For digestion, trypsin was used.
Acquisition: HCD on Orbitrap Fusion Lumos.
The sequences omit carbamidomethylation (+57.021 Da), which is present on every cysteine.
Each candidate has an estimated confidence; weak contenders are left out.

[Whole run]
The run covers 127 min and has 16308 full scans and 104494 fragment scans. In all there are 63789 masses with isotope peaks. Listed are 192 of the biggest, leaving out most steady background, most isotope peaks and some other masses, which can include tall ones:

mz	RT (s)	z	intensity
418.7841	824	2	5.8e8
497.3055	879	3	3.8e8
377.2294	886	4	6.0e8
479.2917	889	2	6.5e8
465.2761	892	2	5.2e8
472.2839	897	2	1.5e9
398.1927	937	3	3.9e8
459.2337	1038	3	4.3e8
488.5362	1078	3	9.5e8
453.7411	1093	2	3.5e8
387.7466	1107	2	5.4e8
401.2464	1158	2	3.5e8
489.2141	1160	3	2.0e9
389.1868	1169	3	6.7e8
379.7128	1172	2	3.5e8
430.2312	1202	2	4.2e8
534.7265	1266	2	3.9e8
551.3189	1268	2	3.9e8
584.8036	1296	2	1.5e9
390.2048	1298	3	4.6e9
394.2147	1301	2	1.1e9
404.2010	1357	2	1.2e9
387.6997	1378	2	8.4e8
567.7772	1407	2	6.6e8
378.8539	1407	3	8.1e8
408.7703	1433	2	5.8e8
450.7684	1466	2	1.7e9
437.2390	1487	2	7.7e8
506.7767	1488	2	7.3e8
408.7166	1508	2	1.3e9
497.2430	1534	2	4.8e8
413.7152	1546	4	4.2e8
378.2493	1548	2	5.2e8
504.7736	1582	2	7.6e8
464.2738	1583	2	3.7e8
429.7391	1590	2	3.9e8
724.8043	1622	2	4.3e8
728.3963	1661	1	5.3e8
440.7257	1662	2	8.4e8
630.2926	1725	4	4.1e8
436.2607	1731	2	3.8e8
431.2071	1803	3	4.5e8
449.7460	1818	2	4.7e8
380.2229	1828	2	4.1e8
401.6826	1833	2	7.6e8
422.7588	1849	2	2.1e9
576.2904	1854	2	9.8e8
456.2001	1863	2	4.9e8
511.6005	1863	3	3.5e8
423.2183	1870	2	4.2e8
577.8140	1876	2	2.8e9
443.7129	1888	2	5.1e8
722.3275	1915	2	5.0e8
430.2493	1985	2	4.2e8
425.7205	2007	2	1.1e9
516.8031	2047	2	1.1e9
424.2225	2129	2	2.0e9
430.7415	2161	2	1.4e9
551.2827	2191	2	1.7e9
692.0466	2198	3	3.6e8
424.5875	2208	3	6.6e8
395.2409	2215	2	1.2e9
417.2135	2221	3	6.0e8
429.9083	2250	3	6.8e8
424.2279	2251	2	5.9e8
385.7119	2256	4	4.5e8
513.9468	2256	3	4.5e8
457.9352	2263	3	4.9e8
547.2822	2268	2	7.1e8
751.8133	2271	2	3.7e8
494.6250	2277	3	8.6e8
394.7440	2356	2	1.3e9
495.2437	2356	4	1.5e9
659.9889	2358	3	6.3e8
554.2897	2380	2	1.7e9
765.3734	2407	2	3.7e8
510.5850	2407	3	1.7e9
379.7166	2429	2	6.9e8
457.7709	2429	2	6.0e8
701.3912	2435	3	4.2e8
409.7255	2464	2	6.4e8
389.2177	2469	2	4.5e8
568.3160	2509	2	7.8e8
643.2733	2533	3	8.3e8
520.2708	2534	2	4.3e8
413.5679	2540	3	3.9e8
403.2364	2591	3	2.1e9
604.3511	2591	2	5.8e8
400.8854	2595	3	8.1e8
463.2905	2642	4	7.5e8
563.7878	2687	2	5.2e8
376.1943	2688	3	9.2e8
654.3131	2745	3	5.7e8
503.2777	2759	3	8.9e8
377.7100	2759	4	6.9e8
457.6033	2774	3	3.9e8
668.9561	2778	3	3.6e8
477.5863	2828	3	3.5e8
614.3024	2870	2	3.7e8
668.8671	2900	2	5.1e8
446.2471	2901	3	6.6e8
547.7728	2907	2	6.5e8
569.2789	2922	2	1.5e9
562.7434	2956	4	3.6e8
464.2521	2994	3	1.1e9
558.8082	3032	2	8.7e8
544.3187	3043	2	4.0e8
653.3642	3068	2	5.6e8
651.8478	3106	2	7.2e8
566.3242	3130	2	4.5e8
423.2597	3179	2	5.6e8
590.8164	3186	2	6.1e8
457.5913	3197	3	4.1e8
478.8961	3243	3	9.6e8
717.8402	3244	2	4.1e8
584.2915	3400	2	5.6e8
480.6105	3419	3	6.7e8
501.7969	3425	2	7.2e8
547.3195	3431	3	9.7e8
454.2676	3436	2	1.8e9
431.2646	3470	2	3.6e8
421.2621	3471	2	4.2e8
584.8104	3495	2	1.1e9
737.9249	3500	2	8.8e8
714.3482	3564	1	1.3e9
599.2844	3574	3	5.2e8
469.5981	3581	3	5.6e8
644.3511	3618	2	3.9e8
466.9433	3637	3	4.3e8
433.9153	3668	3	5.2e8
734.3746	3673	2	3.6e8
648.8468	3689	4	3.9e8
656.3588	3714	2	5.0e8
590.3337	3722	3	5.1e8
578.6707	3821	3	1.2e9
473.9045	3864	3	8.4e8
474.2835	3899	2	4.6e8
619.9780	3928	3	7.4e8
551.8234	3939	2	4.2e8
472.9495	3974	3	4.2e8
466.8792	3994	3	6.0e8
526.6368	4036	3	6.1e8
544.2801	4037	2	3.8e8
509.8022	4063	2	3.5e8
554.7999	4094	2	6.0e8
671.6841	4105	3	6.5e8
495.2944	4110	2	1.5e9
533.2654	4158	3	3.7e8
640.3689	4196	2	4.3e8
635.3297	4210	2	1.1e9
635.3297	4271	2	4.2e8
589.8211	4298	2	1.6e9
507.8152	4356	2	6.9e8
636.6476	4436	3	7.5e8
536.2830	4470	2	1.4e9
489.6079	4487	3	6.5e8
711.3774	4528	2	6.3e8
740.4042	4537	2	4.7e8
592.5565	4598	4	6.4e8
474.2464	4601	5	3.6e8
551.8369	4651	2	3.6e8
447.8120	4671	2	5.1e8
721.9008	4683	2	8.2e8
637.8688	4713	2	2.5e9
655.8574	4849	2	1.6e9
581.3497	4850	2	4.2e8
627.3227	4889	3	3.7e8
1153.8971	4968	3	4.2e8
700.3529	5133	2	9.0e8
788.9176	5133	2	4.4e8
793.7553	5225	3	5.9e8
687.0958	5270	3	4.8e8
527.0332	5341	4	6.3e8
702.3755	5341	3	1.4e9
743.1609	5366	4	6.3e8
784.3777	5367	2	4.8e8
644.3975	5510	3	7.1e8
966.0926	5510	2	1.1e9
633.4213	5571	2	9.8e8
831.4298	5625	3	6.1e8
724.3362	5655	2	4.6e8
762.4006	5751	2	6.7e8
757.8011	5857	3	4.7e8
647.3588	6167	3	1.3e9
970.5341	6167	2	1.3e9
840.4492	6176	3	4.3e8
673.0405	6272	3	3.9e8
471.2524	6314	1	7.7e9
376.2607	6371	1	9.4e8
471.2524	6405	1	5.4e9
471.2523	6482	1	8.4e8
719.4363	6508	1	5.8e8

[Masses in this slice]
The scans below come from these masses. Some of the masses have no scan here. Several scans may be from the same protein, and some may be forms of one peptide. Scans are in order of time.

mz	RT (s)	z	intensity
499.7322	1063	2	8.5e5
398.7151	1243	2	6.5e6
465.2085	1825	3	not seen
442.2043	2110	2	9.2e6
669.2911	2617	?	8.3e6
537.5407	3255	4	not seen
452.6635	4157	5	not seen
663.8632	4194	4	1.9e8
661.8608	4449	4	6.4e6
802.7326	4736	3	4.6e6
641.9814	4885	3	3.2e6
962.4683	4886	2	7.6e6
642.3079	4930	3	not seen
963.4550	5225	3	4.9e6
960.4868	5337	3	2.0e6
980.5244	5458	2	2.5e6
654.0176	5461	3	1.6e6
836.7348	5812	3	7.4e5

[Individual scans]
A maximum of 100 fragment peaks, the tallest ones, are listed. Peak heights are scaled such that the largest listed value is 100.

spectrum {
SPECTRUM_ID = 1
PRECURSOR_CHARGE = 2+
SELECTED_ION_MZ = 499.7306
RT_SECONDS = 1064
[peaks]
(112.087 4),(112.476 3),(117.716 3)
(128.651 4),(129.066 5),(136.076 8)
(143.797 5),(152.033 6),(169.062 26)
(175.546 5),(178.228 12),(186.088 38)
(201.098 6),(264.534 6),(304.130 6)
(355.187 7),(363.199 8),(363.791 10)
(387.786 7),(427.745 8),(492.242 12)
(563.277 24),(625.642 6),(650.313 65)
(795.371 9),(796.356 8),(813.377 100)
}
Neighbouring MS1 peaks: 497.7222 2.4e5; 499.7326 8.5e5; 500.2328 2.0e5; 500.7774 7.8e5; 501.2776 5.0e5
Interpretation: GQYSAETSR
ID confidence: very high
Alternatives: none found
What each peak is: 813.377 y7, 650.313 y6, 186.088 b2, 169.062 b2-NH3, 563.277 y5, 492.242 y4, 795.371 y7-H2O, 136.076 imm. Y, 796.356 y7-NH3, 363.199 y3, 112.087 imm. R-NH3

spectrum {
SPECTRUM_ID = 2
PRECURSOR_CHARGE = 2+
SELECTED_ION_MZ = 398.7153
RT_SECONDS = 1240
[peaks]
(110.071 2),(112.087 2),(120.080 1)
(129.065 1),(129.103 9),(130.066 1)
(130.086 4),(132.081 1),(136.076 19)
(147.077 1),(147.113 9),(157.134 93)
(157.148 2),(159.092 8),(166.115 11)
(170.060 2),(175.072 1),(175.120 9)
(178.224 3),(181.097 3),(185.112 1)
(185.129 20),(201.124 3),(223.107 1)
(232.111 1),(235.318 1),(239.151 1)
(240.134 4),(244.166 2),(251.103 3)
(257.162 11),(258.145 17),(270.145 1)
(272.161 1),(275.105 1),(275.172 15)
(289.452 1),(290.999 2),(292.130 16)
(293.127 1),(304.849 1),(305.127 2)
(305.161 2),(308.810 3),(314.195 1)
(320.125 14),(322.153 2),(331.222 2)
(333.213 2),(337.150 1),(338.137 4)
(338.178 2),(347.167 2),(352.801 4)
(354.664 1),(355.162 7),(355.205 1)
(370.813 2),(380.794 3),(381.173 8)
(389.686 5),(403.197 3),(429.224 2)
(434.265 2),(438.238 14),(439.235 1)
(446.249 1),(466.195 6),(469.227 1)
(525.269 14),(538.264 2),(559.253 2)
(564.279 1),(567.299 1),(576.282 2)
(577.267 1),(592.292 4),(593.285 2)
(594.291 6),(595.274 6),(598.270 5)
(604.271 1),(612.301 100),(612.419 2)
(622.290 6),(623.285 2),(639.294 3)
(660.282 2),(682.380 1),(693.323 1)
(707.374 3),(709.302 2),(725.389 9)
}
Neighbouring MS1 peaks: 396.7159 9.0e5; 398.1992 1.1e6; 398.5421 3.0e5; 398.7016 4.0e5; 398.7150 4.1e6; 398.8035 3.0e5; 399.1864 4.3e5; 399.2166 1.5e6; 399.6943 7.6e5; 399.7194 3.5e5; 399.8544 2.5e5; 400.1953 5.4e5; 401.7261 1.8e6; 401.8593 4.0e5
Interpretation: ALSSYQK
ID confidence: very high
Alternatives: none found
What each peak is: 612.301 y5, 157.134 a2, 185.129 b2, 136.076 imm. Y, 258.145 y2-NH3, 292.130 int(YQ), 275.172 y2, 438.238 y3, 525.269 y4, 320.125 int(SSY-H2O), 257.162 y2-H2O, 129.103 y1-H2O, 725.389 y6, 147.113 y1, 594.291 y5-H2O, 595.274 y5-NH3, 466.195 int(SSYQ), 338.137 int(SSY), 130.086 y1-NH3, 201.124 int(LS), 251.103 int(SY), 707.374 y6-H2O, 244.166 a3, 175.072 int(SS), 147.077 int(SS-CO), 272.161 b3, 223.107 int(SY-CO)

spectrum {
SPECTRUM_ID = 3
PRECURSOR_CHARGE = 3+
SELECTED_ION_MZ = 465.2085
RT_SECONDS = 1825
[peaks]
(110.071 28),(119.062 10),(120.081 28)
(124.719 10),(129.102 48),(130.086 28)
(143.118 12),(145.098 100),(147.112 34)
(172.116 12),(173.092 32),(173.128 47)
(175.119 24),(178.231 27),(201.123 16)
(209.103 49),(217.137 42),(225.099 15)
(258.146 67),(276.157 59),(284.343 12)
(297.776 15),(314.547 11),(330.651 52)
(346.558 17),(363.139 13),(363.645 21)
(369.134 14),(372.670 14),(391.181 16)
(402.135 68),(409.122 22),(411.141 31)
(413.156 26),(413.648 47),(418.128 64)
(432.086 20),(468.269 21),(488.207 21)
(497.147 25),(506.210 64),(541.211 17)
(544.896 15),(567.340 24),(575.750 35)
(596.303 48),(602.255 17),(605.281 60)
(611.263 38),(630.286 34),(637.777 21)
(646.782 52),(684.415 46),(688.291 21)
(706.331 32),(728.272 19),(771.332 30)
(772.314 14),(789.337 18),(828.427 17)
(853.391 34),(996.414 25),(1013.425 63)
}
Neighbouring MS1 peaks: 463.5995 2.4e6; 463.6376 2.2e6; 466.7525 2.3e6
Interpretation: TAAHCFTVDDEK
ID confidence: very high
Alternatives: none found
What each peak is: 145.098 a2, 258.146 y2-H2O, 506.210 y4, 1013.425 y8, 605.281 y5, 276.157 y2, 646.782 y11^2, 209.103 int(AH), 129.102 y1-H2O, 173.128 int(TV-CO), 611.263 y10^2, 575.750 y9^2, 853.391 y7, 147.112 y1, 173.092 b2, 706.331 y6, 771.332 b7-H2O, 130.086 y1-NH3, 120.081 imm. F, 110.071 imm. H, 996.414 y8-NH3, 637.777 y11-H2O^2, 688.291 b6, 488.207 y4-H2O, 789.337 b7, 602.255 y10-H2O^2, 541.211 b5, 391.181 y3, 201.123 int(TV), 369.134 int(AHC)

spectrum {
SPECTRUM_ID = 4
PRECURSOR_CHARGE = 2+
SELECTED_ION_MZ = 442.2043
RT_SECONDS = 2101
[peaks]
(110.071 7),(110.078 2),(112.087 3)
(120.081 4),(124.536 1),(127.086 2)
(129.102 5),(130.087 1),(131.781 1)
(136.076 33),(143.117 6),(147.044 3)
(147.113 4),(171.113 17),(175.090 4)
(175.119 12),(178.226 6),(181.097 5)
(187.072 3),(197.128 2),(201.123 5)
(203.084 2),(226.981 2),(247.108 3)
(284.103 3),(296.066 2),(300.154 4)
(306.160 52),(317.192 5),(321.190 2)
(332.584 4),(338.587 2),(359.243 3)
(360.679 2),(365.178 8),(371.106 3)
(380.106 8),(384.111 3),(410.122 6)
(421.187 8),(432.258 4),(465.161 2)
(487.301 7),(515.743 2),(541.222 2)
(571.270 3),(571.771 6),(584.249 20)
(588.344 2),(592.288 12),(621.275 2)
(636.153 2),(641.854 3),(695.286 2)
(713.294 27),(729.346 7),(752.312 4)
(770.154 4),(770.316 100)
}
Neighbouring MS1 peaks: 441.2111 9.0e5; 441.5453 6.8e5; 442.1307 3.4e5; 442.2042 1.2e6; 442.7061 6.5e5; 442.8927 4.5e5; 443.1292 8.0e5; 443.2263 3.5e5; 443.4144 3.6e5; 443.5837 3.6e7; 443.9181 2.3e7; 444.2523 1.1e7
Interpretation: LGEYDMR
ID confidence: very high
Alternatives: none found
What each peak is: 770.316 y6, 306.160 y2, 136.076 imm. Y, 713.294 y5, 584.249 y4, 171.113 b2, 175.119 y1, 421.187 y3, 143.117 a2, 752.312 y6-H2O, 300.154 b3, 112.087 imm. R-NH3, 187.072 int(GE), 465.161 int(GEYD), 695.286 y5-H2O

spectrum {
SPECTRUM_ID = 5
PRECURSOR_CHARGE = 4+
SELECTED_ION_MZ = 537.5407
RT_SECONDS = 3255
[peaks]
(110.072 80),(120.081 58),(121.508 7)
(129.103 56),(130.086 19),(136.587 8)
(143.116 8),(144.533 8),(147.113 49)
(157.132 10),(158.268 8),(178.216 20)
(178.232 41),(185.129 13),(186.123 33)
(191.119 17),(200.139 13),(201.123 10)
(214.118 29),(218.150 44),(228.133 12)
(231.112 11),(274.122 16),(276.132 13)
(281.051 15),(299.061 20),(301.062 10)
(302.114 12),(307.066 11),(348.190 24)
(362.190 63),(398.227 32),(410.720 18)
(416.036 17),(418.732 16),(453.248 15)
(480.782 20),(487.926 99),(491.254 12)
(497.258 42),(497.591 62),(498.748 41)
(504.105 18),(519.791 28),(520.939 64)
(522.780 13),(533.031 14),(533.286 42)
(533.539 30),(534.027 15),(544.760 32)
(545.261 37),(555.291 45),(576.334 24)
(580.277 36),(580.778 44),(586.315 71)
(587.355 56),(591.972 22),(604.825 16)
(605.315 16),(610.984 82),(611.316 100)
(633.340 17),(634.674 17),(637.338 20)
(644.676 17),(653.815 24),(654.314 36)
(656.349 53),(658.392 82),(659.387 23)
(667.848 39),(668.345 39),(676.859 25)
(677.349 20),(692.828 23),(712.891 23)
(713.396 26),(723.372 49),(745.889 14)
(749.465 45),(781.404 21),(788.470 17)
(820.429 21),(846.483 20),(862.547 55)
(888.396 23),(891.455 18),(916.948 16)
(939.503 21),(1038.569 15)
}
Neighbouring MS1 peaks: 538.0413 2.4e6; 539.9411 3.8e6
Interpretation: RINMAHLCIVGSHAVNGVAK
ID confidence: very high
Alternatives: none found
What each peak is: 611.316 b17^3 isotope, 610.984 b17^3, 658.392 y7, 110.072 imm. H, 586.315 b5, 520.939 b14^3, 362.190 b6^2, 497.591 b13^3 isotope, 129.103 y1-H2O, 587.355 y6, 656.349 y13^2, 147.113 y1, 723.372 b6, 555.291 b9^2, 218.150 y2, 533.286 precursor-NH3^4, 497.258 b13^3, 498.748 b8^2, 668.345 b12-NH3^2, 667.848 b12-H2O^2, 186.123 int(VN-CO), 398.227 y8^2, 533.539 precursor-NH3^4 isotope, 214.118 int(VN), 519.791 y11^2, 713.396 y14^2 isotope, 676.859 b12^2, 576.334 y12^2, 712.891 y14^2, 591.972 b16^3, 939.503 y10, 130.086 y1-NH3, 633.340 b11^2, 418.732 b7^2, 274.122 int(LC), 604.825 b10^2, 1038.569 y11, 533.031 precursor-H2O^4, 200.139 y2-H2O, 201.123 y2-NH3

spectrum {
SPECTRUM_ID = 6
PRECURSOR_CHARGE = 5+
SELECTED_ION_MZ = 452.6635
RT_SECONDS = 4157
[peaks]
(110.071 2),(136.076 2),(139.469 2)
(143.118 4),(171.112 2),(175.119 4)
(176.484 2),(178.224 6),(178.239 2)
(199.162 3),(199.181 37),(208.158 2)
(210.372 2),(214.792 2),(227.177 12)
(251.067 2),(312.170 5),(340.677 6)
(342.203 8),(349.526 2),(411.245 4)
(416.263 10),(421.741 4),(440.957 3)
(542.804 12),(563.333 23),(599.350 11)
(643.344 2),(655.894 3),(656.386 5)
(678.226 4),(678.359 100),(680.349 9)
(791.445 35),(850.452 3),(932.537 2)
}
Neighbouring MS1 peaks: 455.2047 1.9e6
Interpretation: RAAGHVLHLELLVAVGPDVHR
ID confidence: high
Alternatives: none found
What each peak is: 542.804 b10^2, 599.350 b11^2, 680.349 y6, 340.677 y6^2, 312.170 y5^2, 175.119 y1, 411.245 y3, 421.741 b8^2, 655.894 b12^2, 850.452 y8, 110.071 imm. H

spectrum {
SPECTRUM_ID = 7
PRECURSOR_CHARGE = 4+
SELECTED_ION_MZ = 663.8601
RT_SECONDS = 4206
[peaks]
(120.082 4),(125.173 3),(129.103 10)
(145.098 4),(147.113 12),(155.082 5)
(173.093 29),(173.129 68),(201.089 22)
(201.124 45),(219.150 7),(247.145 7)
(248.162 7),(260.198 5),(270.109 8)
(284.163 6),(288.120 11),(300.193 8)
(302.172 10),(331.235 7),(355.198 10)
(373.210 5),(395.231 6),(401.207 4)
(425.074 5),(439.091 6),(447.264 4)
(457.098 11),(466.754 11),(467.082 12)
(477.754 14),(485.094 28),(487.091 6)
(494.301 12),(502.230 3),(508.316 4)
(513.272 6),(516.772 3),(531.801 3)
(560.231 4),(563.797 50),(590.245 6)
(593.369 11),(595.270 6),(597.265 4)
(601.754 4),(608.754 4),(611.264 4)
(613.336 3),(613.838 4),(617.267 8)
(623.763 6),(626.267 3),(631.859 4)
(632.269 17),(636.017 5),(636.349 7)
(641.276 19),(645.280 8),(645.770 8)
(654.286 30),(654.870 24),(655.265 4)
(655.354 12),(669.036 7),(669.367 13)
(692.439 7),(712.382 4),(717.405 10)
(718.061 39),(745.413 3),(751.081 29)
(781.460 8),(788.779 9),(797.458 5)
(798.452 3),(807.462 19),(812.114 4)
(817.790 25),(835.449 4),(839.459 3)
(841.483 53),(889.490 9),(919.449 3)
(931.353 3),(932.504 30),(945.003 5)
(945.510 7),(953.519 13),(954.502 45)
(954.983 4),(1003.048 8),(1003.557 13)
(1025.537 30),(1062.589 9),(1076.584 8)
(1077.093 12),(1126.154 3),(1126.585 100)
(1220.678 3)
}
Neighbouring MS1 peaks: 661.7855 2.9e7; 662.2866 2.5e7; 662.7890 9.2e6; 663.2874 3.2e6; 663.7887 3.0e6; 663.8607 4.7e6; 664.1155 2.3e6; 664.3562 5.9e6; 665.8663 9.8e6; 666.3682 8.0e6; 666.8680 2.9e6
Interpretation: AESLVFVQTDKPIYKPGQTVQFR isolated at M+1
ID confidence: moderate
Alternatives: AESLVFVQ(deam)TDKPIYKPGQTVQFR (very low)
What each peak is (top candidate): 718.061 y18^3, 932.504 y8, 751.081 y19^3, 173.093 a2, 817.790 y21^3, 201.089 b2, 669.367 y17^3 isotope, 1003.557 y17^2 isotope, 953.519 y16^2, 1077.093 y18^2 isotope, 466.754 y8^2, 288.120 b3, 717.405 y12^2, 889.490 y15^2, 788.779 y20^3, 1003.048 y17^2, 1076.584 y18^2, 781.460 y13^2, 270.109 b3-H2O, 300.193 int(SLV), 945.510 y16-NH3^2 isotope, 669.036 y17^3, 636.349 y16^3 isotope, 945.003 y16-NH3^2, 636.017 y16^3, 373.210 a4, 447.264 int(SLVF), 835.449 y7, 120.082 imm. F, 401.207 b4

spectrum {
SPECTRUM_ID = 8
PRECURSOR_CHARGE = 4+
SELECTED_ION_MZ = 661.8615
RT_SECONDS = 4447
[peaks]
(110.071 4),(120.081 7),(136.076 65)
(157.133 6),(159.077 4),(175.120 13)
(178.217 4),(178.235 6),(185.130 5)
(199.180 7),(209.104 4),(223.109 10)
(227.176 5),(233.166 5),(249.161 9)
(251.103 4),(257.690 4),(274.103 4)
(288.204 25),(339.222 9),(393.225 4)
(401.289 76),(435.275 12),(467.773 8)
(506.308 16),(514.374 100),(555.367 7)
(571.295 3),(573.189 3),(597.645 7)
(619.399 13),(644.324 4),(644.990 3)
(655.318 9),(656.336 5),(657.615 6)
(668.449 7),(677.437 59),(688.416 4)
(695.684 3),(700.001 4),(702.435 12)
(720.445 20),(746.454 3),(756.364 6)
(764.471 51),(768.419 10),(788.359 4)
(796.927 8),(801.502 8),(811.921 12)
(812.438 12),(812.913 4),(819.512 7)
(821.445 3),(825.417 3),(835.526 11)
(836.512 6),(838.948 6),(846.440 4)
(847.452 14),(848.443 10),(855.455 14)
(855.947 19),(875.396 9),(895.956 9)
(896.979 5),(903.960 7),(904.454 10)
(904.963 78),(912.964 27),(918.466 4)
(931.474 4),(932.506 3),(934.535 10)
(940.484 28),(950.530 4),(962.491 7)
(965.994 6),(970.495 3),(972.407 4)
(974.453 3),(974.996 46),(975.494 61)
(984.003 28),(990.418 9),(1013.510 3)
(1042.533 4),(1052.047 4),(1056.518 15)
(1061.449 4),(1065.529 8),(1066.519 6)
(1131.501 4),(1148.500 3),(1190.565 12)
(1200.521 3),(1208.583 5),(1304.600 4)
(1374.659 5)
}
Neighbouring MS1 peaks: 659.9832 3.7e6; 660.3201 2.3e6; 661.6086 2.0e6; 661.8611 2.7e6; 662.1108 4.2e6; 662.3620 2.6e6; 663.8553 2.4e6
Interpretation: IAIHALTVDSGTRAEGTDASYILIR isolated at M+1
ID confidence: very high
Alternatives: none found
What each peak is: 514.374 y4, 904.963 b18^2, 401.289 y3, 136.076 imm. Y, 975.494 b20-NH3^2, 677.437 y5, 764.471 y6, 974.996 b20-H2O^2, 984.003 b20^2, 940.484 b19^2, 912.964 y17^2, 288.204 y2, 720.445 b7, 506.308 b5, 1056.518 b21-H2O^2, 855.455 y16^2, 847.452 b17^2, 175.120 y1, 619.399 b6, 811.921 y15^2, 702.435 b7-H2O, 435.275 b4, 223.109 int(SY-CO), 768.419 b15^2, 934.535 b9, 904.454 y17-NH3^2, 339.222 y5^2, 895.956 b18-H2O^2, 1065.529 b21^2, 801.502 b8-H2O, 796.927 b16^2, 467.773 b9^2, 903.960 y17-H2O^2, 819.512 b8, 962.491 y18^2, 199.180 int(IL-CO), 838.948 b17-NH3^2, 157.133 a2, 185.130 b2, 656.336 b20^3, 227.176 int(IL), 950.530 y8, 931.474 b19-H2O^2, 846.440 y16-H2O^2, 257.690 y4^2, 393.225 int(AIHA), 209.104 int(HA), 159.077 int(GT), 274.103 int(GTD), 251.103 int(SY), 110.071 imm. H, 746.454 y6-H2O

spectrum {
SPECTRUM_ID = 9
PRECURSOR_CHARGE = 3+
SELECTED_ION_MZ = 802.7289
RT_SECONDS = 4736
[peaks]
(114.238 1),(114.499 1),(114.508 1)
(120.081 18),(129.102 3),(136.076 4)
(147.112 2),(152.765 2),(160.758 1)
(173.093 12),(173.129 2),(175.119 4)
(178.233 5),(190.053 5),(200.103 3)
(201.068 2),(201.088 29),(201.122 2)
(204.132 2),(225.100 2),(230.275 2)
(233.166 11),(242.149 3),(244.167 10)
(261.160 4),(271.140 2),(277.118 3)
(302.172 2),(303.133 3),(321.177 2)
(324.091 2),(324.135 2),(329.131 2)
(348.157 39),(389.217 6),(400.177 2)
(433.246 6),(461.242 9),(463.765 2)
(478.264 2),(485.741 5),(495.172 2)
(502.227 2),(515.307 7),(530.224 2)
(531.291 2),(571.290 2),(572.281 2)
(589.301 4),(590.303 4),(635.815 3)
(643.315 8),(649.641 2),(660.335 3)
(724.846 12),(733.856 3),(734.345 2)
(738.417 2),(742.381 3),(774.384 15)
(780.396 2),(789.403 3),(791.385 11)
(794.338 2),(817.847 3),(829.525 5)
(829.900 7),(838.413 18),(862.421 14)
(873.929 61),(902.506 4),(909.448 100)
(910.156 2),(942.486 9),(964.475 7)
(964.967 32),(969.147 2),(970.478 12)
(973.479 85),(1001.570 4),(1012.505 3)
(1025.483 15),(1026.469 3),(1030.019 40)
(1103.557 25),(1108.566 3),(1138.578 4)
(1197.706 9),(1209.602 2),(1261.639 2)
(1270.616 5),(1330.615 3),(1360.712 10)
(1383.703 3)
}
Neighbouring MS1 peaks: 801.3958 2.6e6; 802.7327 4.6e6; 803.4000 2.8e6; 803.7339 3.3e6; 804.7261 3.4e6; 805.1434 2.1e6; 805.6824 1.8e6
Interpretation: AEFLQAAQVTVYDYYEPSRR
ID confidence: very high
Alternatives: none found
What each peak is: 909.448 y15^2, 973.479 y16^2, 873.929 y14^2, 1030.019 y17^2, 348.157 b3, 964.967 y16-NH3^2, 201.088 b2, 1103.557 y18^2, 120.081 imm. F, 838.413 y13^2, 774.384 y12^2, 970.478 y7, 724.846 y11^2, 173.093 a2, 233.166 int(FL-CO), 461.242 b4, 643.315 b6-NH3, 964.475 y16-H2O^2, 829.900 y13-NH3^2, 515.307 y4, 389.217 int(FLQ), 433.246 a4, 485.741 y7^2, 261.160 int(FL), 175.119 y1, 136.076 imm. Y, 589.301 b5, 660.335 b6, 200.103 int(QA), 277.118 int(EF), 242.149 int(LQ), 789.403 y6-H2O, 1330.615 y10-NH3, 571.290 b5-H2O, 271.140 int(QAA)

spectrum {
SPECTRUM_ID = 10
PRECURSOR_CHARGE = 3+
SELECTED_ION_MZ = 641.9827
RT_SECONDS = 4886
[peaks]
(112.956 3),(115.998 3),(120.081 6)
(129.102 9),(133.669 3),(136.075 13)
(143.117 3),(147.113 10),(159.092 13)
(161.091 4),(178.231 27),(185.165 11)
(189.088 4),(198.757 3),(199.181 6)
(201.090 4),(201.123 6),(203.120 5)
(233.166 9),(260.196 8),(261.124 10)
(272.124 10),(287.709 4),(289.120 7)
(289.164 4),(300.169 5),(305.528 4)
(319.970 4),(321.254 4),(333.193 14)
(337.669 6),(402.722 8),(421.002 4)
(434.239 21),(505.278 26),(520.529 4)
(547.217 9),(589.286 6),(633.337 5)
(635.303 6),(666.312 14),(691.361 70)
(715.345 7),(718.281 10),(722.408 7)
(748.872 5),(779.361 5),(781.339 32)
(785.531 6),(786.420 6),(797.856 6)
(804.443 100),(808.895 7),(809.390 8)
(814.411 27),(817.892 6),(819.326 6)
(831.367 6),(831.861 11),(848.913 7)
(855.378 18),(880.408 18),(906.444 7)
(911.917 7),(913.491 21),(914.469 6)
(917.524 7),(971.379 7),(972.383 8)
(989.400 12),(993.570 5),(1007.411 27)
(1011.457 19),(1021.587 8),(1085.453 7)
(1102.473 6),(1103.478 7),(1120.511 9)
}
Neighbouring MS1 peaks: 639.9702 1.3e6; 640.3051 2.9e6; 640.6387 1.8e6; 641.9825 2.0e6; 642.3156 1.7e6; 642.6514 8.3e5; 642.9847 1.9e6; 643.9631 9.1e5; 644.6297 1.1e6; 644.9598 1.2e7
Interpretation: TSTPNGYDNGIIWATWK
ID confidence: very high
Alternatives: none found
What each peak is: 804.443 y6, 691.361 y5, 1007.411 b10, 505.278 y4, 434.239 y3, 333.193 y2, 136.075 imm. Y, 159.092 imm. W, 989.400 b10-H2O, 147.113 y1, 272.124 b3-H2O, 1120.511 b11, 129.102 y1-H2O, 547.217 int(PNGYD), 402.722 y6^2, 809.390 y14-NH3^2, 917.524 y7, 808.895 y14-H2O^2, 1103.478 b11-NH3, 817.892 y14^2, 819.326 b8-NH3, 786.420 y6-H2O, 337.669 y5-NH3^2, 1102.473 b11-H2O, 300.169 int(IW), 189.088 b2, 161.091 a2

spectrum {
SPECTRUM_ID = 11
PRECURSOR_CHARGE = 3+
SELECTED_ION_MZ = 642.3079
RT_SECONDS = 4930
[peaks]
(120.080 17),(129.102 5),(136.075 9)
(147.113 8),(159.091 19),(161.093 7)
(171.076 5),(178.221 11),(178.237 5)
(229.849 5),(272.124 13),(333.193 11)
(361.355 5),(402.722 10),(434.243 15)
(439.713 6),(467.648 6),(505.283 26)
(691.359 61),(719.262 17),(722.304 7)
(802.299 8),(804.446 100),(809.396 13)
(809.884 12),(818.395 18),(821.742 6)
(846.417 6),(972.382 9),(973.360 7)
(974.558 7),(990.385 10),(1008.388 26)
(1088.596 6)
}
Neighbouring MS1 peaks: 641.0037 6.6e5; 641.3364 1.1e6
Against scan 10, the neutral mass is about 0.98 Da heavier. Shared peaks include that scan's y1, y2, y3, y4, y5, y6 and y6^2. Moved by the same mass, divided by the ion's charge: scan 10's b10 to 1008.388, y14^2 to 818.395.
Interpretation: TSTPN(deam)GYDNGIIWATWK
ID confidence: high
Alternatives: none found
What each peak is: 804.446 y6, 691.359 y5, 1008.388 b10, 505.283 y4, 159.091 imm. W, 818.395 y14^2, 434.243 y3, 809.396 y14-H2O^2, 272.124 b3-H2O, 809.884 y14-NH3^2, 333.193 y2, 402.722 y6^2, 990.385 b10-H2O, 136.075 imm. Y, 147.113 y1, 974.558 y8, 161.093 a2, 722.304 b7, 1088.596 y9, 129.102 y1-H2O, 171.076 b2-H2O

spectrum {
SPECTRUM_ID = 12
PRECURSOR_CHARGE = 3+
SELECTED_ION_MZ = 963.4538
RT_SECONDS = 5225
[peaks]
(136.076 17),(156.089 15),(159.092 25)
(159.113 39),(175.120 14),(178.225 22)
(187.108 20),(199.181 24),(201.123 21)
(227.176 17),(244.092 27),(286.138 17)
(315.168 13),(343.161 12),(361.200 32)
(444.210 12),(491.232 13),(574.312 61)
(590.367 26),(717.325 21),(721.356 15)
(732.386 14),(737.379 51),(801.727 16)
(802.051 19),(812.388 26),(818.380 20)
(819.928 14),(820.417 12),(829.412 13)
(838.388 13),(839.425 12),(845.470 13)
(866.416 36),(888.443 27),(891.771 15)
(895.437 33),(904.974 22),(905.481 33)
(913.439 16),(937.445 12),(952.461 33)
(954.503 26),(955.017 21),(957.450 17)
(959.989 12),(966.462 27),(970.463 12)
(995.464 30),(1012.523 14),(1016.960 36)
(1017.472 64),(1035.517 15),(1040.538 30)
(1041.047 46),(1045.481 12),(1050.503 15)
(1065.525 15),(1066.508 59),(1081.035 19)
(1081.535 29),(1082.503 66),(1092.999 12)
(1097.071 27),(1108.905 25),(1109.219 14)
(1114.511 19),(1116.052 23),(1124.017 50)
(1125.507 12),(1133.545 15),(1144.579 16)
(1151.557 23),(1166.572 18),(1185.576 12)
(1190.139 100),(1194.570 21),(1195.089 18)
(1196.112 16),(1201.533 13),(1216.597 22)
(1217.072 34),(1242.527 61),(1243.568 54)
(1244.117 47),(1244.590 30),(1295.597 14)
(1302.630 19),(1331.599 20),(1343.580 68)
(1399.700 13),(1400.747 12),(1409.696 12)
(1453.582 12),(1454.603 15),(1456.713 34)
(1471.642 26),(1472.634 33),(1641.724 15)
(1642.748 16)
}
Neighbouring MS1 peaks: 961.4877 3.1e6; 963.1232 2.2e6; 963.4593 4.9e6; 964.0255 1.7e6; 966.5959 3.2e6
Interpretation: GGEVTCLTLNSLGLQTCSEEYGGVWR isolated at M+2
ID confidence: high
Alternatives: none found
What each peak is: 1343.580 y11, 1082.503 y9, 574.312 y5, 1242.527 y10, 737.379 y6, 866.416 y7, 1472.634 y12 isotope, 361.200 y2, 995.464 y8, 244.092 b3, 1471.642 y12, 159.092 imm. W, 717.325 b7, 818.380 b8, 1302.630 b13, 1114.511 b11-H2O, 136.076 imm. Y, 913.439 b9-H2O, 1133.545 y20-NH3^2, 1454.603 y12-NH3, 1641.724 y14, 175.120 y1, 315.168 a4, 343.161 b4, 1045.481 b10, 444.210 b5

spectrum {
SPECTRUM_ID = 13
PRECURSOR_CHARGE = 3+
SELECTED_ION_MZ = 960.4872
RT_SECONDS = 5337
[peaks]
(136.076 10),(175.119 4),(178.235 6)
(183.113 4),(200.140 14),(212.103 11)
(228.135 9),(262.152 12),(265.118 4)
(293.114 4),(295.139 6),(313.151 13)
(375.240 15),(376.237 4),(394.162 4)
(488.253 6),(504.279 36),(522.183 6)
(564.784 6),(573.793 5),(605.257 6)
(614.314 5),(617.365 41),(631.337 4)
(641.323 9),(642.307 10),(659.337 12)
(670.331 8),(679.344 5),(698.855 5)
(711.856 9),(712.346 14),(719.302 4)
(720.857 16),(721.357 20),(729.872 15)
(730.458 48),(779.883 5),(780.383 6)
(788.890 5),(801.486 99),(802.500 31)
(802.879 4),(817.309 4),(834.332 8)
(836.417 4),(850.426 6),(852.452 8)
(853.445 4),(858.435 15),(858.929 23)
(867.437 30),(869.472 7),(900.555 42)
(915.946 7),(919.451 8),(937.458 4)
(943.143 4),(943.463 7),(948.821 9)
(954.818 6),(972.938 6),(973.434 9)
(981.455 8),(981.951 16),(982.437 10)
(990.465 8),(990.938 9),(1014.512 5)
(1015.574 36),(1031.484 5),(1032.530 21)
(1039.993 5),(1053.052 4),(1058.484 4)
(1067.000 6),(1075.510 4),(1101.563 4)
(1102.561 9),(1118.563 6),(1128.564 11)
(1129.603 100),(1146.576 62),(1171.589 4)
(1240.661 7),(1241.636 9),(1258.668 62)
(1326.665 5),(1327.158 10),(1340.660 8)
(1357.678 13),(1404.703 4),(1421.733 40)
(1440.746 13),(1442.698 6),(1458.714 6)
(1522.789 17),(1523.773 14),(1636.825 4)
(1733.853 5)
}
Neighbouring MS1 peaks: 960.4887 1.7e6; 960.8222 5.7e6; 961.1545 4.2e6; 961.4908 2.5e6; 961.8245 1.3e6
Interpretation: QVFFHPLYNPNTYENDVALLELSR
ID confidence: very high
Alternatives: none found
What each peak is: 801.486 y7, 1146.576 b9, 1258.668 y11, 730.458 y6, 900.555 y8, 617.365 y5, 1421.733 y12, 1015.574 y9, 504.279 y4, 867.437 y15^2, 858.929 y15-NH3^2, 1032.530 b8, 721.357 b12-NH3^2, 1522.789 y13, 981.951 b16-NH3^2, 720.857 b12-H2O^2, 729.872 b12^2, 375.240 y3, 858.435 y15-H2O^2, 200.140 a2, 313.151 int(PNT), 1357.678 b11, 659.337 b5, 262.152 y2, 212.103 int(NP), 1128.564 b9-H2O, 642.307 b5-NH3, 136.076 imm. Y, 1327.158 y22^2 isotope, 228.135 b2, 641.323 b5-H2O, 1241.636 y11-NH3, 1102.561 y19-NH3^2, 1340.660 b11-NH3, 852.452 b7-NH3, 670.331 b11-H2O^2, 981.455 b16-H2O^2, 990.465 b16^2, 869.472 b7, 1240.661 y11-H2O, 915.946 y16-NH3^2, 1067.000 b18-NH3^2, 1458.714 b12, 522.183 int(YEND), 605.257 int(PNTYE), 564.784 b9-H2O^2, 954.818 precursor-NH3^3, 488.253 int(PLYN), 295.139 int(PNT-H2O), 679.344 b11^2, 1039.993 b17^2, 1733.853 y15, 1326.665 y22^2, 1014.512 b8-H2O, 1031.484 b17-NH3^2, 573.793 b9^2, 719.302 int(PNTYEN), 293.114 int(YE), 802.879 b13-NH3^2, 1404.703 y12-NH3, 1075.510 b18^2, 265.118 int(TY), 394.162 int(TYE), 631.337 a5, 175.119 y1, 1636.825 y14

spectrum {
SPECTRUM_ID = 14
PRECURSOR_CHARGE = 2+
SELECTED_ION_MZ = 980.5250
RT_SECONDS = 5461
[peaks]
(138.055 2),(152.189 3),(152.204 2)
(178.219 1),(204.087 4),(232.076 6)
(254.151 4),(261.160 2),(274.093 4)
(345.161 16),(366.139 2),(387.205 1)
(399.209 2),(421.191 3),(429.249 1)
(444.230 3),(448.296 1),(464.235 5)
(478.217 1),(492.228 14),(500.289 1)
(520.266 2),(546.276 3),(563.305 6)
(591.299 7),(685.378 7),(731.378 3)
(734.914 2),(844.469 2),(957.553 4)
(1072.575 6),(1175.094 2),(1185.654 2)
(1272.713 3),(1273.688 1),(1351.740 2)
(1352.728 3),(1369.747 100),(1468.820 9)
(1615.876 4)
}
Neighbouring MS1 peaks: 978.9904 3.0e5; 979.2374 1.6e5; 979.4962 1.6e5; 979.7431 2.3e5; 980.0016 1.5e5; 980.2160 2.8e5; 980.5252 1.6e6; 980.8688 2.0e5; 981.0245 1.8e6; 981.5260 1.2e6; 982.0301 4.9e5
Interpretation: ACLFVPSIDLLNQNSLR
ID confidence: very high
Alternatives: none found
What each peak is: 1369.747 y12, 345.161 b3, 492.228 b4, 1468.820 y13, 685.378 y12^2, 591.299 b5, 232.076 b2, 1072.575 y9, 563.305 a5, 464.235 a4, 1615.876 y14, 957.553 y8, 731.378 y6, 421.191 int(CLF), 1272.713 y11, 1352.728 y12-NH3, 844.469 y7, 1185.654 y10, 734.914 y13^2, 1351.740 y12-H2O, 261.160 int(LF)

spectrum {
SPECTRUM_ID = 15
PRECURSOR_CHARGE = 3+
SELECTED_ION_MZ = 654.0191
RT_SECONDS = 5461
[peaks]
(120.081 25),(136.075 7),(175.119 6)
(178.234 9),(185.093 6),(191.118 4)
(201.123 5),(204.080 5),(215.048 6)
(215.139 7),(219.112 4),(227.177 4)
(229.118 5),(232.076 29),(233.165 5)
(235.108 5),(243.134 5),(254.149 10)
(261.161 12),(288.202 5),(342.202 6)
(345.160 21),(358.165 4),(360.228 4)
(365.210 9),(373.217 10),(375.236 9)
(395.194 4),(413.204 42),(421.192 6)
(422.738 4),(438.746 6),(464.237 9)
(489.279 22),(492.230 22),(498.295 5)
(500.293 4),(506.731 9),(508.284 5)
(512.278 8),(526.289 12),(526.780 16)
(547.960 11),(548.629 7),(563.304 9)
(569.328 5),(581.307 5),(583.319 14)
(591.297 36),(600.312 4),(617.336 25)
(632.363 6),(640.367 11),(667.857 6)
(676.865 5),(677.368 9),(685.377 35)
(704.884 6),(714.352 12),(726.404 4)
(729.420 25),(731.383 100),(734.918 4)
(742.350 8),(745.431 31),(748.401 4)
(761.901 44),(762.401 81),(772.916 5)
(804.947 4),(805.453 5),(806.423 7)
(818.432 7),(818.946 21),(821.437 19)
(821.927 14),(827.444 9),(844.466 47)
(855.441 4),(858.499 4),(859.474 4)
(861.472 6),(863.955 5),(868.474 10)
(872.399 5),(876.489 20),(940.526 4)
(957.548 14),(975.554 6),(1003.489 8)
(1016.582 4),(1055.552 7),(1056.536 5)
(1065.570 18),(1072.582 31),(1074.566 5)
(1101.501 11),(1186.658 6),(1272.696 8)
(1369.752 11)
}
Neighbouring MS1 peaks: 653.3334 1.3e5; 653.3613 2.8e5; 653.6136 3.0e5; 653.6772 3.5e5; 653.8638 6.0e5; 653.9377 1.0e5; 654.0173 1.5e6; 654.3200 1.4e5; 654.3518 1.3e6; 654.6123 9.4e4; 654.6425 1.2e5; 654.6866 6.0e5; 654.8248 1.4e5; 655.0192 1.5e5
The same neutral mass as scan 14, in a different charge state and at about the same time. The peaks in common include that scan's y6, y7, y8, y9, y11, y12, y12^2 and y13^2.
Interpretation: ACLFVPSIDLLNQNSLR
ID confidence: very high
Alternatives: none found
What each peak is: 731.383 y6, 844.466 y7, 413.204 int(PSID), 591.297 b5, 685.377 y12^2, 1072.582 y9, 232.076 b2, 617.336 y5, 120.081 imm. F, 492.230 b4, 489.279 y4, 345.160 b3, 957.548 y8, 526.289 int(PSIDL), 261.161 int(LF), 714.352 y6-NH3, 1369.752 y12, 827.444 y7-NH3, 375.236 y3, 464.237 a4, 563.304 a5, 1003.489 b9, 1272.696 y11, 1055.552 y9-NH3, 421.192 int(CLF), 175.119 y1, 342.202 int(IDL), 185.093 int(PS), 229.118 int(ID), 233.165 int(LF-CO), 204.080 a2, 201.123 int(SI), 676.865 y12-NH3^2, 288.202 y2, 726.404 y13-NH3^2, 227.177 int(LL), 600.312 y5-NH3, 734.918 y13^2, 940.526 y8-NH3, 360.228 int(LFV), 422.738 y7^2

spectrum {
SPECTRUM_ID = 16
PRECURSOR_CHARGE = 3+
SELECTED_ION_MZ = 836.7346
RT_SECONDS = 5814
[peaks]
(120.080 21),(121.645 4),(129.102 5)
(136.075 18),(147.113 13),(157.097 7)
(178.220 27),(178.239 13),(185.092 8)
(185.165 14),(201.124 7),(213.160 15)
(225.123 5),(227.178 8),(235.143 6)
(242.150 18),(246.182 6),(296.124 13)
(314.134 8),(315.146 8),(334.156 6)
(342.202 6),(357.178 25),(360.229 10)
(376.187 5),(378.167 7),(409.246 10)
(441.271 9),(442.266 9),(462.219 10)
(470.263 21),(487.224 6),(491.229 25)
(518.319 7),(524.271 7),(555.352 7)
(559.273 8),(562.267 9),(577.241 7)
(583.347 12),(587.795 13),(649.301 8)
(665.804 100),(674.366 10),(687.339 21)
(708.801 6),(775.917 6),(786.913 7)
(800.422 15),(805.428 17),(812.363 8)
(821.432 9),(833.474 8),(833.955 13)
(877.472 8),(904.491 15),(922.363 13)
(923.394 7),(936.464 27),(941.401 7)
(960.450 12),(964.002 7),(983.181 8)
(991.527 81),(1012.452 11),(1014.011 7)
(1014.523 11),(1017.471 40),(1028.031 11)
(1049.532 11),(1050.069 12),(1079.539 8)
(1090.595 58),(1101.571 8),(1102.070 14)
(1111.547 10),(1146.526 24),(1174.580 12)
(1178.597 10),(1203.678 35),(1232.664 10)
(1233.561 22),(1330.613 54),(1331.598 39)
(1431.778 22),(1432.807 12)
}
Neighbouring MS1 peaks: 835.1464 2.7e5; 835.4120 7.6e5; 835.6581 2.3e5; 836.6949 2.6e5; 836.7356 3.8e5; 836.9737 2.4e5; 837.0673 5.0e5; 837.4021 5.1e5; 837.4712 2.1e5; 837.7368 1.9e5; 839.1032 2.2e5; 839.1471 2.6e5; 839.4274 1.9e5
Interpretation: LVFWQFDLEPSEGCLYDYVK
ID confidence: very high
Alternatives: none found
What each peak is: 665.804 y11^2, 1330.613 y11, 1017.471 y8, 936.464 b7, 1146.526 y9, 1233.561 y10, 120.080 imm. F, 687.339 y5, 136.075 imm. Y, 800.422 y6, 213.160 b2, 185.165 a2, 296.124 int(EPS-H2O), 147.113 y1, 960.450 y7, 1049.532 b8, 360.229 b3, 674.366 b5, 409.246 y3, 1178.597 b9, 821.432 b6, 314.134 int(EPS), 577.241 int(WQFD), 378.167 int(DYV), 524.271 y4, 246.182 y2, 129.102 y1-H2O, 376.187 int(FDL)

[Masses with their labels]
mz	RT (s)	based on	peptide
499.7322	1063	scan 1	GQYSAETSR
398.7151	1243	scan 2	ALSSYQK
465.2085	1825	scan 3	TAAHCFTVDDEK
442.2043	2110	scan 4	LGEYDMR
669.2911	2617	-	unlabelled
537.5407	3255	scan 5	RINMAHLCIVGSHAVNGVAK
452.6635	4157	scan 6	RAAGHVLHLELLVAVGPDVHR
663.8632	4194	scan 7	AESLVFVQTDKPIYKPGQTVQFR isolated at M+1 (uncertain)
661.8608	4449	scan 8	IAIHALTVDSGTRAEGTDASYILIR isolated at M+1
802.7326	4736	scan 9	AEFLQAAQVTVYDYYEPSRR
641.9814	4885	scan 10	TSTPNGYDNGIIWATWK
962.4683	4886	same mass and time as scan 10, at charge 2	TSTPNGYDNGIIWATWK
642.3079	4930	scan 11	TSTPN(deam)GYDNGIIWATWK
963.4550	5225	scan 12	GGEVTCLTLNSLGLQTCSEEYGGVWR isolated at M+2
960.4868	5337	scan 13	QVFFHPLYNPNTYENDVALLELSR
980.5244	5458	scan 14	ACLFVPSIDLLNQNSLR
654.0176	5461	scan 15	ACLFVPSIDLLNQNSLR
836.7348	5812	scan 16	LVFWQFDLEPSEGCLYDYVK